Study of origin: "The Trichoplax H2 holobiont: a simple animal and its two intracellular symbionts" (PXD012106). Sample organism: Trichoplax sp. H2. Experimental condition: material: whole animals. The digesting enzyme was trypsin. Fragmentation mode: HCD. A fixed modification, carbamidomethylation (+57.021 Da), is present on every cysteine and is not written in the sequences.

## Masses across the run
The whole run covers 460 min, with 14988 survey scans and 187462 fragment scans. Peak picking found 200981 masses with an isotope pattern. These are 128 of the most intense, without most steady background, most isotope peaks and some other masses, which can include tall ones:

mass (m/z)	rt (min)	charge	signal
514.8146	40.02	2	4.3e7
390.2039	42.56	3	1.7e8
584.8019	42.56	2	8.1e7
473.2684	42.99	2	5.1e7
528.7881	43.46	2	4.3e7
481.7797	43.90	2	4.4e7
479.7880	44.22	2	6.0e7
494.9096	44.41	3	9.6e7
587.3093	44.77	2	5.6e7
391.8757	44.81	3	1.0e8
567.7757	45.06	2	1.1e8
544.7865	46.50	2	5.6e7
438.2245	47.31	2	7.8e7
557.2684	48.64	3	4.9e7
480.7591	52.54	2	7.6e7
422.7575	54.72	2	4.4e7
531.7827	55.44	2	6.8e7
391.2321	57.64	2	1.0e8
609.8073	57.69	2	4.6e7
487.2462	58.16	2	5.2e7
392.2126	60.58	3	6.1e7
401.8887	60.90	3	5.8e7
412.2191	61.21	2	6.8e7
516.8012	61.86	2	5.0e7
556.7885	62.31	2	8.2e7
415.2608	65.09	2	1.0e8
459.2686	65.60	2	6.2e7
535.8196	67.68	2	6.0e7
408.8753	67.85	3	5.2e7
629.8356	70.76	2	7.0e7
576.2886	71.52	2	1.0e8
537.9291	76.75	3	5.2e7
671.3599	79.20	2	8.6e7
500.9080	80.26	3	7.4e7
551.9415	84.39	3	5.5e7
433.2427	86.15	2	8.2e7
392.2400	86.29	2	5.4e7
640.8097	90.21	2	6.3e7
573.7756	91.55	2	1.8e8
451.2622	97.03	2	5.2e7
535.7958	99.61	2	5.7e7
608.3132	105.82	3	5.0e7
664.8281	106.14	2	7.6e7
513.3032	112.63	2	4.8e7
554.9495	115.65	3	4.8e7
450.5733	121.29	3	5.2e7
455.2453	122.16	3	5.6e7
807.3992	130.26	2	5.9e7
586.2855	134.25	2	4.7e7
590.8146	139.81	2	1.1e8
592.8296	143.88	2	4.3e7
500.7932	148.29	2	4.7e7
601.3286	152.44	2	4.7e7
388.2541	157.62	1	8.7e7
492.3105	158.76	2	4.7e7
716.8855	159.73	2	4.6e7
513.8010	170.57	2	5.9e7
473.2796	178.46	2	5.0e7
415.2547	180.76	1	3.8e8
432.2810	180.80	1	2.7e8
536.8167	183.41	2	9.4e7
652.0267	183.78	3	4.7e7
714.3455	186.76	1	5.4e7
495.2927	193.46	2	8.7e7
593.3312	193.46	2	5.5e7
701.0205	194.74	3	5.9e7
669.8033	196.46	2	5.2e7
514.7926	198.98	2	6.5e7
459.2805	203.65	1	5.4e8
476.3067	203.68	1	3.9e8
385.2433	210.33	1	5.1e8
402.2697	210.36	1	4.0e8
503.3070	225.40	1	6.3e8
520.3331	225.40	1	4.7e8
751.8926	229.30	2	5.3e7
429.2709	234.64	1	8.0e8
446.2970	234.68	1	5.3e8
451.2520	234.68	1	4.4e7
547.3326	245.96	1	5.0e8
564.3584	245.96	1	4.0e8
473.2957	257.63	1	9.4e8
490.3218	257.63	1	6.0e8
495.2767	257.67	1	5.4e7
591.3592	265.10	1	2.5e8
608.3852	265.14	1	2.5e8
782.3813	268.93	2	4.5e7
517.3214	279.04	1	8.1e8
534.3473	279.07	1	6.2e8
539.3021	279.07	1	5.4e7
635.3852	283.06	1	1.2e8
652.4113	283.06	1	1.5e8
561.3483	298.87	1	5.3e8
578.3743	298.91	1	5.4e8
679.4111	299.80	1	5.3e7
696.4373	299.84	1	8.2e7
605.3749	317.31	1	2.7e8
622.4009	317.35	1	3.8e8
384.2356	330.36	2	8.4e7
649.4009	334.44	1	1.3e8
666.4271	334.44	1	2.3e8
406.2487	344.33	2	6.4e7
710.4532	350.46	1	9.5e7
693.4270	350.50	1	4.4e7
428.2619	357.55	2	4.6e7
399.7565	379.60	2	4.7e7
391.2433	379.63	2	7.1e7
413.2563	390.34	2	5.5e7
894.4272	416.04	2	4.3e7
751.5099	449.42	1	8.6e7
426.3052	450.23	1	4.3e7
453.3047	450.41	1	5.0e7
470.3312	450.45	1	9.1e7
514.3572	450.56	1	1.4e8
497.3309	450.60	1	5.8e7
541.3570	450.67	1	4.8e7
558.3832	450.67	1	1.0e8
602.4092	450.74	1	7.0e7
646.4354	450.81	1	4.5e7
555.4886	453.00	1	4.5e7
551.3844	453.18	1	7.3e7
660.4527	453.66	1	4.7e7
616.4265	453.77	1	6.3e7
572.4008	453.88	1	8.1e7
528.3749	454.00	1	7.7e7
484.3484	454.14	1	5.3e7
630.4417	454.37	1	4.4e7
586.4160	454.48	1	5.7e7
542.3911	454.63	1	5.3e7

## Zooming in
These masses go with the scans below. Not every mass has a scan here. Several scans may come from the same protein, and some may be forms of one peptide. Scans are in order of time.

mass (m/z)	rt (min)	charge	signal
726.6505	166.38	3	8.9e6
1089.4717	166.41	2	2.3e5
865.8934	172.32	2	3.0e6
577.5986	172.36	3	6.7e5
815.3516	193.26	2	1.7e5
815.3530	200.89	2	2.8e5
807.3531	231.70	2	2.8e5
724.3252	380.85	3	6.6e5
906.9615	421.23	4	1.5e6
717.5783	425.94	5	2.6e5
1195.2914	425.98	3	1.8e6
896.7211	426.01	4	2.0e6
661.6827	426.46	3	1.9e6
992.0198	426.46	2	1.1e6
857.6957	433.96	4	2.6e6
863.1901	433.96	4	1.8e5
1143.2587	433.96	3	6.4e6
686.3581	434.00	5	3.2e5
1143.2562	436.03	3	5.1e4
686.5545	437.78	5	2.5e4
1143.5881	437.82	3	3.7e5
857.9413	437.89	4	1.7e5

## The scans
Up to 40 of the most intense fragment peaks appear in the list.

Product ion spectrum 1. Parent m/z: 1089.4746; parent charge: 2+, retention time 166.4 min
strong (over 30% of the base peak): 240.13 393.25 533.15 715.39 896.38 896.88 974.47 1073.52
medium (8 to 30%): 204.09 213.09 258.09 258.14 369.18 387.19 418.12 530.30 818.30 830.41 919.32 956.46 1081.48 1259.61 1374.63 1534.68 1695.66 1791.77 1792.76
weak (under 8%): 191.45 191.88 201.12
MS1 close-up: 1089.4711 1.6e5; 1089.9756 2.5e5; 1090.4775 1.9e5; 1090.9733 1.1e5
Identified fragments: 240.13 b3-H2O, 258.09 internal-PC, 258.14 b3, 369.18 b4-H2O, 387.19 b4, 393.25 y3, 418.12 internal-PCC, 530.30 y4, 533.15 internal-PCCD, 715.39 y7, 830.41 y8, 896.38 y16++, 896.88 y16++ 13C, 919.32 b8, 956.46 y10-H2O, 974.47 y10, 1073.52 y11, 1259.61 y12, 1374.63 y13, 1534.68 y14, 1791.77 y16
Likeliest peptide: VGTEPCCDWVGSDGAGHFVK
Confidence in the match: 99%

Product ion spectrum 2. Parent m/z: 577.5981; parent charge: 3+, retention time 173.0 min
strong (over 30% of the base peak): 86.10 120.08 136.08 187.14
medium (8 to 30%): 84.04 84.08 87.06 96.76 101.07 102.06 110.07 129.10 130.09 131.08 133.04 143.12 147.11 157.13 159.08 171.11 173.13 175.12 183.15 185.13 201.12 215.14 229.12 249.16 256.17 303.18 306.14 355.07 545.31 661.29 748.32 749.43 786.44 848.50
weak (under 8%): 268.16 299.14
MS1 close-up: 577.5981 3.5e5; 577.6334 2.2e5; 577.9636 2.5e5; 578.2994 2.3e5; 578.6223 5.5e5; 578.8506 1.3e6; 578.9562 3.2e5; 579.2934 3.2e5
Identified fragments: 84.04 E-H2O immonium, 86.10 L/I immonium, 102.06 E immonium, 133.04 C(cam) immonium, 136.08 Y immonium, 143.12 a2, 171.11 b2, 175.12 y1, 303.18 y3, 661.29 y7, 748.32 y8
Likeliest peptide: GIYYLGCGVSGGEDGAR
Confidence in the match: 90%

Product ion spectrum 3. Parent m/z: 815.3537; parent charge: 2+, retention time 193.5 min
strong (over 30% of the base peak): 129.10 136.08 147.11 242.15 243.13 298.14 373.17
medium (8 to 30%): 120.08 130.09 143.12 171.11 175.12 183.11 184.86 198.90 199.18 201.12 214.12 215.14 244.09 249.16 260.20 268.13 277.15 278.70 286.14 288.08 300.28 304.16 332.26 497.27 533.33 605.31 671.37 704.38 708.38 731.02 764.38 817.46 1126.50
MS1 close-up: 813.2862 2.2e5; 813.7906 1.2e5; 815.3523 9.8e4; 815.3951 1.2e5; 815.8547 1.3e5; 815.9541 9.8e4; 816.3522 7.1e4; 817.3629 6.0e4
Identified fragments: 129.10 y1-H2O, 130.09 y1-NH3, 147.11 y1, 260.20 y2, 298.14 b3-H2O, 373.17 b4, 533.33 y5, 1126.50 y10
Likeliest peptide: DSLGMSDDEM[+15.9949]SSVLK
Confidence in the match: 90%

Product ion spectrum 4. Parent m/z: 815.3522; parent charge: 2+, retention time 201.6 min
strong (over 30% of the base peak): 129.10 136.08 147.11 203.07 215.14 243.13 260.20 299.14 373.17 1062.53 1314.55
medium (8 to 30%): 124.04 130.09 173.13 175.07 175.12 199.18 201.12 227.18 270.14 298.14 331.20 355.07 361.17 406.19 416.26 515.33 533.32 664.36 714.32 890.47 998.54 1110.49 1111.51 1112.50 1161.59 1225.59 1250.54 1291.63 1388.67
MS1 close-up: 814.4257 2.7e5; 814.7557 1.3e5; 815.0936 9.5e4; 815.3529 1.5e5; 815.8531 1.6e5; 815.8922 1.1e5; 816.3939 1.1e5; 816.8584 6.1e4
The same precursor as scan 3, but 8 min later. A modification may sit on another residue here, which would move the fragments between the two sites. Recurring here: that scan's b4, y1, y2 and y5.
Identified fragments: 129.10 y1-H2O, 130.09 y1-NH3, 147.11 y1, 175.07 a2, 203.07 b2, 260.20 y2, 298.14 b3-H2O, 373.17 b4, 533.32 y5, 664.36 y6, 714.32 y13++, 1110.49 y10, 1250.54 y12-CH4SO, 1314.55 y12
Likeliest peptide: DSLGM[+15.9949]SDDEMSSVLK
Confidence in the match: 99%

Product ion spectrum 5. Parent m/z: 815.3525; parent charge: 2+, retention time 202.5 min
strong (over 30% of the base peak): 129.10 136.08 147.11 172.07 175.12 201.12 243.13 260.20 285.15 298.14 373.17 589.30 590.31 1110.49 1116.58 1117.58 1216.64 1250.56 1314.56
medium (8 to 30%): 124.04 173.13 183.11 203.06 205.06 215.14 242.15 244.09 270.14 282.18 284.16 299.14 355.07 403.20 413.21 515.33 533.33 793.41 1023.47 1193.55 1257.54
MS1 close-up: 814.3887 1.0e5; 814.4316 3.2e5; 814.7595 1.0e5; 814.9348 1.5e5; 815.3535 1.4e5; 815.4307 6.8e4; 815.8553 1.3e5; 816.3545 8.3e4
The same precursor as scan 4. Shared peaks include that scan's b2, b4, y1, y2, y5, y10 and y12.
Identified fragments: 129.10 y1-H2O, 147.11 y1, 203.06 b2, 260.20 y2, 298.14 b3-H2O, 373.17 b4, 533.33 y5, 793.41 y7, 1023.47 y9, 1110.49 y10, 1250.56 y12-CH4SO, 1257.54 y11, 1314.56 y12
Likeliest peptide: DSLGM[+15.9949]SDDEMSSVLK
Confidence in the match: 99%

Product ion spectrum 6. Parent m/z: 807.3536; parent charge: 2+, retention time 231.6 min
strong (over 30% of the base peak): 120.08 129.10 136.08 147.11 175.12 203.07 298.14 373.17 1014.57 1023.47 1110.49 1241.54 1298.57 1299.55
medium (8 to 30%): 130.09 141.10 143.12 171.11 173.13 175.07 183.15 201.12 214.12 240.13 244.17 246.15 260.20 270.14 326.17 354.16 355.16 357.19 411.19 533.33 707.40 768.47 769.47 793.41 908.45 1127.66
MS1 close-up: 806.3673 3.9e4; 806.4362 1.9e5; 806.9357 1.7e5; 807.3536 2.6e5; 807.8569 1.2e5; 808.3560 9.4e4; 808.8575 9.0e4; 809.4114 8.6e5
Compared with scan 4, the neutral mass is about 16.00 Da lighter. Shared peaks include that scan's b2, b4, y1, y2, y5 and y10. Moved by the same mass: that scan's y12 to 1298.57.
Identified fragments: 129.10 y1-H2O, 130.09 y1-NH3, 143.12 internal-LG-CO, 147.11 y1, 171.11 internal-LG, 173.13 internal-SL-CO, 175.07 a2, 201.12 internal-SL, 203.07 b2, 260.20 y2, 298.14 b3-H2O, 355.16 b4-H2O, 373.17 b4, 533.33 y5, 793.41 y7, 908.45 y8, 1023.47 y9, 1110.49 y10, 1241.54 y11, 1298.57 y12
Likeliest peptide: DSLGMSDDEMSSVLK
Confidence in the match: 99%

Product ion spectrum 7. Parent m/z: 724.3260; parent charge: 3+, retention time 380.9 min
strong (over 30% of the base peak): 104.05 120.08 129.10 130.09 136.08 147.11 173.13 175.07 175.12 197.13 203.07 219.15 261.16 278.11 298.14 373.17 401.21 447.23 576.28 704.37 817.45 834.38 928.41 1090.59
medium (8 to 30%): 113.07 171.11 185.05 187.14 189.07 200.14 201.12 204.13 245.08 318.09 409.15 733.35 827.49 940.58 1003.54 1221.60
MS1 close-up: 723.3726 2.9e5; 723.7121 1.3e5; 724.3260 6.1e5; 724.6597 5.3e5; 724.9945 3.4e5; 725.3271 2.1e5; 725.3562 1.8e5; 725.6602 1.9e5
Against scan 6, the neutral mass is about 557.26 Da heavier. Shared peaks include scan 6's b2, b4 and y1. Moved by the same mass: that scan's y2 to 817.45 (y6 here), y5 to 1090.59 (y9 here).
Identified fragments: 104.05 M immonium, 129.10 y1-H2O, 130.09 y1-NH3, 147.11 y1, 171.11 internal-LG, 173.13 internal-SL-CO, 175.07 a2, 185.05 b2-H2O, 189.07 internal-GM, 201.12 internal-SL, 203.07 b2, 245.08 internal-DE, 261.16 y2, 298.14 b3-H2O, 318.09 internal-SDD, 373.17 b4, 447.23 y3, 576.28 y4, 704.37 y5, 733.35 y12++, 817.45 y6, 834.38 y14++, 928.41 y16++, 1003.54 y8, 1090.59 y9
Likeliest peptide: DSLGMSDDEMSSVLKEWNK
Confidence in the match: 99%

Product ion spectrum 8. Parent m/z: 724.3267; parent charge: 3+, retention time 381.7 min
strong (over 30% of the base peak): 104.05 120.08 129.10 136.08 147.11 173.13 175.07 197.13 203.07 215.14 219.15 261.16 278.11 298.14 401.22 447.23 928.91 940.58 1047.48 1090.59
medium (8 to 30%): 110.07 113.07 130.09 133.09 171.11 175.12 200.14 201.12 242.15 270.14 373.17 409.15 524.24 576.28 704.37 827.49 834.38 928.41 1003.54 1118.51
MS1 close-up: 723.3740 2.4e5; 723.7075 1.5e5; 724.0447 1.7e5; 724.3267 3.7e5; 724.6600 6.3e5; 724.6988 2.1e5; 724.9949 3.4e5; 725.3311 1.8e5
Same precursor as scan 7. Shared peaks include that scan's y2, y3, y4, y5, y8, y9, y14++ and y16++.
Identified fragments: 104.05 M immonium, 129.10 y1-H2O, 130.09 y1-NH3, 147.11 y1, 175.07 a2, 203.07 b2, 261.16 y2, 298.14 b3-H2O, 373.17 b4, 447.23 y3, 576.28 y4, 704.37 y5, 834.38 y14++, 928.41 y16++, 928.91 y16++ 13C, 1003.54 y8, 1090.59 y9
Likeliest peptide: DSLGMSDDEMSSVLKEWNK
Confidence in the match: 99%

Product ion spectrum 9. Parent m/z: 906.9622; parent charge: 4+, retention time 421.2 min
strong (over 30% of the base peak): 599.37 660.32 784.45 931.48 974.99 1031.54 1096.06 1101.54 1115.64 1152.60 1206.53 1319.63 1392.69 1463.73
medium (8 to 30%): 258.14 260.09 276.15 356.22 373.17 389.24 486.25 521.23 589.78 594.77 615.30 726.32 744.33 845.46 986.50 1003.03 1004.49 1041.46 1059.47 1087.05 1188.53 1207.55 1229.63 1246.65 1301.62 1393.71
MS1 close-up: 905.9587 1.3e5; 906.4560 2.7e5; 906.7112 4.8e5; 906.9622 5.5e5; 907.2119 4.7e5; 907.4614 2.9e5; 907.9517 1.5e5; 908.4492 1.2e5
Identified fragments: 258.14 y2-H2O, 260.09 internal-SGD, 276.15 y2, 356.22 internal-LIE, 373.17 internal-ISGD, 389.24 y3, 521.23 b9-H2O++, 594.77 b10-H2O++, 599.37 y5, 660.32 b11++, 726.32 b6-H2O, 744.33 b6, 784.45 y7, 845.46 y15++, 931.48 y17++, 974.99 y18++, 986.50 y9, 1031.54 y19++, 1041.46 b9-H2O, 1059.47 b9, 1087.05 y20-H2O++, 1096.06 y20++, 1101.54 y10, 1152.60 y21++, 1188.53 b10-H2O, 1206.53 b10, 1229.63 y11, 1301.62 b11-H2O, 1319.63 b11, 1392.69 y12, 1463.73 y13
Likeliest peptide: EWNKGELDSFLIEISGDILAYKDSDGQPLLEK isolated at M+2
Confidence in the match: 99%

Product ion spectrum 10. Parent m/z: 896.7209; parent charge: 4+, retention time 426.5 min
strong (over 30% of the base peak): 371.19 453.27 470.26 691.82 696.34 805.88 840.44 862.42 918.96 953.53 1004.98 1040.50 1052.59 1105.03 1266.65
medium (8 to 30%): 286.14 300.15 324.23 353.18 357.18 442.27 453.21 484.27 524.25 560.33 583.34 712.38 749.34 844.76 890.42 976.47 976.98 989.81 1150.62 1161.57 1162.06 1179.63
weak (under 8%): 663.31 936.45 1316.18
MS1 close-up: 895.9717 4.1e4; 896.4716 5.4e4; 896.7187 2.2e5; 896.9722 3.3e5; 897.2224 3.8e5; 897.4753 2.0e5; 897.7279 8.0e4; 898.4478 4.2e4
Identified fragments: 286.14 b3, 300.15 internal-DAL, 324.23 internal-PLL, 353.18 internal-IEQ-H2O, 357.18 b4, 371.19 internal-IEQ, 442.27 a5, 453.27 internal-PLLE, 470.26 b5, 484.27 internal-LIEQ, 560.33 y4, 583.34 b6, 663.31 y11++, 691.82 y12++, 712.38 b7, 749.34 y13++, 805.88 y14++, 840.44 b8, 844.76 y23+++, 862.42 y15++, 918.96 y16++, 953.53 b9, 976.47 y17++, 976.98 y17++ 13C, 1004.98 y18++, 1040.50 y19++, 1052.59 b10, 1105.03 y20++, 1161.57 y21++, 1266.65 y23++
Likeliest peptide: AVDALIEQLVPLLEAGDIIIDGGNSQYTDTQRR
Confidence in the match: 99%

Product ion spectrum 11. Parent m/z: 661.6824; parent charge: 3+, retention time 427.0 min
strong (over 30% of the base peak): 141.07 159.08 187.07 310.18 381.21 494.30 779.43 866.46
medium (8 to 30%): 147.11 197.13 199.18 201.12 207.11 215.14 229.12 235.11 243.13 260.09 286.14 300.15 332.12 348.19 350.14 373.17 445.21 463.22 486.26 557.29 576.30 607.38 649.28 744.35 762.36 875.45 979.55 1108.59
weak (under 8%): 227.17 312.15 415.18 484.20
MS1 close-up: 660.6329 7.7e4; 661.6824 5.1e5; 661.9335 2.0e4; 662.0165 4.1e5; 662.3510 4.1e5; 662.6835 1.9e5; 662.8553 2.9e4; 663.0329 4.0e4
Identified fragments: 147.11 y1, 159.08 a2, 187.07 b2, 199.18 internal-LI-CO, 201.12 internal-IS, 207.11 internal-SF-CO, 215.14 internal-EL-CO, 227.17 internal-LI, 229.12 internal-LD, 235.11 internal-SF, 243.13 internal-EL, 260.09 internal-SGD, 286.14 internal-GDI, 300.15 b3, 310.18 y2, 332.12 internal-DSF-H2O, 348.19 internal-SFL, 350.14 internal-DSF, 373.17 internal-ISGD, 381.21 y3, 415.18 b4, 463.22 internal-LDSF, 484.20 b5-H2O, 494.30 y4, 607.38 y5, 649.28 b6, 744.35 b7-H2O, 762.36 b7, 779.43 y7, 866.46 y8, 875.45 b8, 979.55 y9, 1108.59 y10
Likeliest peptide: GELDSFLIEISGDILAYK
Confidence in the match: 99%

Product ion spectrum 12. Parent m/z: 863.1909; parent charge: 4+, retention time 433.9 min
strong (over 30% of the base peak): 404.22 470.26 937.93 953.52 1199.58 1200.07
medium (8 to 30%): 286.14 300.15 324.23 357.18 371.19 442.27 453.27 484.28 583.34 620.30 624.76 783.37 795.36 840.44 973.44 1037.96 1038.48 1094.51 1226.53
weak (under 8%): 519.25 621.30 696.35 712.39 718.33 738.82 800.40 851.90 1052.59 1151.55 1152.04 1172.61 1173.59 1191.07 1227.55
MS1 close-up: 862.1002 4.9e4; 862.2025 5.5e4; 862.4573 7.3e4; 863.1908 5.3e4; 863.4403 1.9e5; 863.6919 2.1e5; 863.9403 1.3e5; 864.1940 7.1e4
Compared with scan 10, the neutral mass is about 134.12 Da lighter. Recurring here: that scan's b3, b4, b5, b6, b7, b8, b9 and b10. Moved by the same mass, divided by the ion's charge: scan 10's y14++ to 738.82 (y13++ here), y15++ to 795.36 (y14++ here), y16++ to 851.90 (y15++ here), y18++ to 937.93 (y17++ here), y19++ to 973.44 (y18++ here).
Identified fragments: 286.14 b3, 300.15 internal-DAL, 324.23 internal-PLL, 357.18 b4, 371.19 internal-IEQ, 404.22 y3, 442.27 a5, 453.27 internal-PLLE, 470.26 b5, 484.28 internal-LIEQ, 519.25 y4, 583.34 b6, 620.30 y5, 712.39 b7, 738.82 y13++, 783.37 y6, 795.36 y14++, 840.44 b8, 851.90 y15++, 937.93 y17++, 953.52 b9, 973.44 y18++, 1037.96 y19++, 1052.59 b10, 1094.51 y20++, 1191.07 y22-NH3++, 1199.58 y22++, 1200.07 y22++ 13C, 1226.53 y11
Likeliest peptide: AVDALIEQLVPLLEAGDIIIDGGNSQYTDTQR plus a sodium ion in place of a proton (+21.982 Da), site not determined
Confidence in the match: 90%

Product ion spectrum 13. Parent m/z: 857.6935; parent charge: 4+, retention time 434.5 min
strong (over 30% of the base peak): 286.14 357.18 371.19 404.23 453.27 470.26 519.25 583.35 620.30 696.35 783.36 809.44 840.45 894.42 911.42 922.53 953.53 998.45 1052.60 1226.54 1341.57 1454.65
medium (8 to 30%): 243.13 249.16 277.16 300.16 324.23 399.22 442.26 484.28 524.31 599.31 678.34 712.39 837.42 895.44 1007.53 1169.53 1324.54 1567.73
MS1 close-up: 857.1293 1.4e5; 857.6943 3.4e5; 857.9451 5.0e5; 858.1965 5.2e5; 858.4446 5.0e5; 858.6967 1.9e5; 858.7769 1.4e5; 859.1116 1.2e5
Compared with scan 12, the neutral mass is about 21.99 Da lighter. Shared peaks include that scan's b8, b9, b10, y3, y4, y5, y6 and y11.
Identified fragments: 243.13 internal-IE, 286.14 b3, 300.16 internal-DAL, 324.23 internal-PLL, 357.18 b4, 371.19 internal-IEQ, 399.22 internal-VDAL, 404.23 y3, 442.26 a5, 453.27 internal-PLLE, 470.26 b5, 484.28 internal-LIEQ, 519.25 y4, 524.31 internal-PLLEA, 583.35 b6, 620.30 y5, 712.39 b7, 783.36 y6, 840.45 b8, 911.42 y7, 953.53 b9, 998.45 y8, 1052.60 b10, 1169.53 y10, 1226.54 y11, 1324.54 y12-NH3, 1341.57 y12, 1454.65 y13, 1567.73 y14
Likeliest peptide: AVDALIEQLVPLLEAGDIIIDGGNSQYTDTQR
Confidence in the match: 99%

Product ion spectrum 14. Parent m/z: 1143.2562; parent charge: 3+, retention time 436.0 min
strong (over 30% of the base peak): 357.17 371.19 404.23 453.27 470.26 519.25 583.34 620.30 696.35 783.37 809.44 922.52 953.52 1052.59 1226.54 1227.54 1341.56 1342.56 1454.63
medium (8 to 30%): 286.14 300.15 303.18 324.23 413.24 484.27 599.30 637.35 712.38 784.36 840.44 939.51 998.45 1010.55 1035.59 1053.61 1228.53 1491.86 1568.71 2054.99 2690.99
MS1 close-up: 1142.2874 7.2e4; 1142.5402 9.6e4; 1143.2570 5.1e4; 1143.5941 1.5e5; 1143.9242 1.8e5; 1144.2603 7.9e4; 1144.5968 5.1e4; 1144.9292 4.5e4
Same neutral mass as scan 13, at another charge, but 2 min later. Recurring here: that scan's y3, y4, y5, y6, y8, y11, y12 and y13.
Identified fragments: 286.14 b3, 300.15 internal-DAL, 303.18 y2, 324.23 internal-PLL, 357.17 b4, 371.19 internal-IEQ, 404.23 y3, 413.24 internal-DALI, 453.27 internal-PLLE, 470.26 b5, 484.27 internal-LIEQ, 519.25 y4, 583.34 b6, 620.30 y5, 712.38 b7, 783.37 y6, 784.36 y14++, 840.44 b8, 953.52 b9, 998.45 y8, 1035.59 b10-NH3, 1052.59 b10, 1226.54 y11, 1341.56 y12, 1342.56 y12 13C, 1454.63 y13
Likeliest peptide: AVDALIEQLVPLLEAGDIIIDGGNSQYTDTQR
Confidence in the match: 99%

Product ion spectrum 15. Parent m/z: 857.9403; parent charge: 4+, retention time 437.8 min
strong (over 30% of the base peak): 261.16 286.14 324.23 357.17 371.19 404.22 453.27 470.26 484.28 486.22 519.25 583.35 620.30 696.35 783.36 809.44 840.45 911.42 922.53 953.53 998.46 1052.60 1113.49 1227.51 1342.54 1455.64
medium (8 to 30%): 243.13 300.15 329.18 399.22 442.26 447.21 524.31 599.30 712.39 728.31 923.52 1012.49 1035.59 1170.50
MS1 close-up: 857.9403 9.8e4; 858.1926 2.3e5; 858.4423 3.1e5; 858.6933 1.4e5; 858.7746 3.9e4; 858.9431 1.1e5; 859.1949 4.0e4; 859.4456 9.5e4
Against scan 14, the neutral mass is about 0.99 Da heavier. Shared peaks include that scan's b8, b9, b10, y3, y4, y5, y6 and y8. Shifted by that mass: scan 14's y11 to 1227.51, y12 to 1342.54, y13 to 1455.64.
Identified fragments: 243.13 internal-IE, 286.14 b3, 300.15 internal-DAL, 324.23 internal-PLL, 329.18 a4, 357.17 b4, 371.19 internal-IEQ, 399.22 internal-VDAL, 404.22 y3, 442.26 a5, 447.21 y7-H2O++, 453.27 internal-PLLE, 470.26 b5, 484.28 internal-LIEQ, 519.25 y4, 524.31 internal-PLLEA, 583.35 b6, 620.30 y5, 712.39 b7, 728.31 y13++, 783.36 y6, 840.45 b8, 911.42 y7, 953.53 b9, 998.46 y8, 1052.60 b10, 1113.49 y9, 1170.50 y10, 1227.51 y11, 1342.54 y12, 1455.64 y13
Likeliest peptide: AVDALIEQLVPLLEAGDIIIDGGN[+0.9840]SQYTDTQR
Confidence in the match: 98%

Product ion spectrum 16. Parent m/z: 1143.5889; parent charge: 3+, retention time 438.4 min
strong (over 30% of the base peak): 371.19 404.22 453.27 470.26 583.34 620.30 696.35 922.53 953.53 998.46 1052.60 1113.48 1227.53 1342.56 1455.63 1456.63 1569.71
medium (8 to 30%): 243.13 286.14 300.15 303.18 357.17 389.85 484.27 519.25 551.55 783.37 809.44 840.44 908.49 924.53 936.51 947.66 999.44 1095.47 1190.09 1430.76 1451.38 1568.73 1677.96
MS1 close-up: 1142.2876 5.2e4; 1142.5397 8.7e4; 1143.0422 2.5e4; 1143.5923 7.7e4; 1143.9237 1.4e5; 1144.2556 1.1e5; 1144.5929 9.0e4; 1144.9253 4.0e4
The same neutral mass as scan 15, at another charge. The peaks in common include that scan's y4, y5, y6, y8, y9, y11, y12 and y13.
Identified fragments: 243.13 internal-IE, 286.14 b3, 300.15 internal-DAL, 303.18 y2, 357.17 b4, 371.19 internal-IEQ, 404.22 y3, 453.27 internal-PLLE, 470.26 b5, 484.27 internal-LIEQ, 519.25 y4, 583.34 b6, 620.30 y5, 783.37 y6, 840.44 b8, 936.51 b9-NH3, 953.53 b9, 998.46 y8, 1052.60 b10, 1095.47 y9-H2O, 1113.48 y9, 1227.53 y11, 1342.56 y12, 1455.63 y13, 1456.63 y13 13C, 1568.73 y14
Likeliest peptide: AVDALIEQLVPLLEAGDIIIDGGN[+0.9840]SQYTDTQR
Confidence in the match: 90%
Other contenders: AVDALIEQLVPLLEAGDIIIDGGNSQ[+0.9840]YTDTQR, 5%

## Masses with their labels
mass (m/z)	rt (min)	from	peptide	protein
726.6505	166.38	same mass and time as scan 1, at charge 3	VGTEPCCDWVGSDGAGHFVK	6-phosphogluconate dehydrogenase, decarboxylating (B3S0A8)
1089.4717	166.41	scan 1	VGTEPCCDWVGSDGAGHFVK	6-phosphogluconate dehydrogenase, decarboxylating (B3S0A8)
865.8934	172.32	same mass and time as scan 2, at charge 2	GIYYLGCGVSGGEDGAR	6-phosphogluconate dehydrogenase, decarboxylating (B3S0A8)
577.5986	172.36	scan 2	GIYYLGCGVSGGEDGAR	6-phosphogluconate dehydrogenase, decarboxylating (B3S0A8)
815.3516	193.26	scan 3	DSLGMSDDEM[+15.9949]SSVLK	6-phosphogluconate dehydrogenase, decarboxylating (B3S0A8)
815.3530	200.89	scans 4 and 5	DSLGM[+15.9949]SDDEMSSVLK	6-phosphogluconate dehydrogenase, decarboxylating (B3S0A8)
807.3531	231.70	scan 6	DSLGMSDDEMSSVLK	6-phosphogluconate dehydrogenase, decarboxylating (B3S0A8)
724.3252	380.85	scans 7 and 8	DSLGMSDDEMSSVLKEWNK	6-phosphogluconate dehydrogenase, decarboxylating (B3S0A8)
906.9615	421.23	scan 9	EWNKGELDSFLIEISGDILAYKDSDGQPLLEK isolated at M+2	6-phosphogluconate dehydrogenase, decarboxylating (B3S0A8)
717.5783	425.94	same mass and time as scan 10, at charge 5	AVDALIEQLVPLLEAGDIIIDGGNSQYTDTQRR	6-phosphogluconate dehydrogenase, decarboxylating (B3S0A8)
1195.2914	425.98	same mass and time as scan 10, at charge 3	AVDALIEQLVPLLEAGDIIIDGGNSQYTDTQRR	6-phosphogluconate dehydrogenase, decarboxylating (B3S0A8)
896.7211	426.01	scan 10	AVDALIEQLVPLLEAGDIIIDGGNSQYTDTQRR	6-phosphogluconate dehydrogenase, decarboxylating (B3S0A8)
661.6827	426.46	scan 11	GELDSFLIEISGDILAYK	6-phosphogluconate dehydrogenase, decarboxylating (B3S0A8)
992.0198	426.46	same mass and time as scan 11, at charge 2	GELDSFLIEISGDILAYK	6-phosphogluconate dehydrogenase, decarboxylating (B3S0A8)
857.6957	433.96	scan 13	AVDALIEQLVPLLEAGDIIIDGGNSQYTDTQR	6-phosphogluconate dehydrogenase, decarboxylating (B3S0A8)
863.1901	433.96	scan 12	AVDALIEQLVPLLEAGDIIIDGGNSQYTDTQR and a sodium ion in place of a proton (+21.982 Da), position not fixed by the fragments	6-phosphogluconate dehydrogenase, decarboxylating (B3S0A8)
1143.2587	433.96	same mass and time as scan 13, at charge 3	AVDALIEQLVPLLEAGDIIIDGGNSQYTDTQR	6-phosphogluconate dehydrogenase, decarboxylating (B3S0A8)
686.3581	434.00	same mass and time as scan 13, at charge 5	AVDALIEQLVPLLEAGDIIIDGGNSQYTDTQR	6-phosphogluconate dehydrogenase, decarboxylating (B3S0A8)
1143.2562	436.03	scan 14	AVDALIEQLVPLLEAGDIIIDGGNSQYTDTQR	6-phosphogluconate dehydrogenase, decarboxylating (B3S0A8)
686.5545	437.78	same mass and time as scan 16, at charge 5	AVDALIEQLVPLLEAGDIIIDGGN[+0.9840]SQYTDTQR (site uncertain)	6-phosphogluconate dehydrogenase, decarboxylating (B3S0A8)
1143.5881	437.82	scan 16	AVDALIEQLVPLLEAGDIIIDGGN[+0.9840]SQYTDTQR (site uncertain)	6-phosphogluconate dehydrogenase, decarboxylating (B3S0A8)
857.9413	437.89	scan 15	AVDALIEQLVPLLEAGDIIIDGGN[+0.9840]SQYTDTQR	6-phosphogluconate dehydrogenase, decarboxylating (B3S0A8)

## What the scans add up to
- Scans 1, 2, 3, 4, 5, 6, 7, 8, 9, 10, 11, 12, 13, 14, 15 and 16: 8 peptides of 6-phosphogluconate dehydrogenase, decarboxylating (TRIADDRAFT_64046, B3S0A8, Trichoplax adhaerens). These scans cover residues 84-116, 124-140, 168-187 and 210-256 of its 486 residues.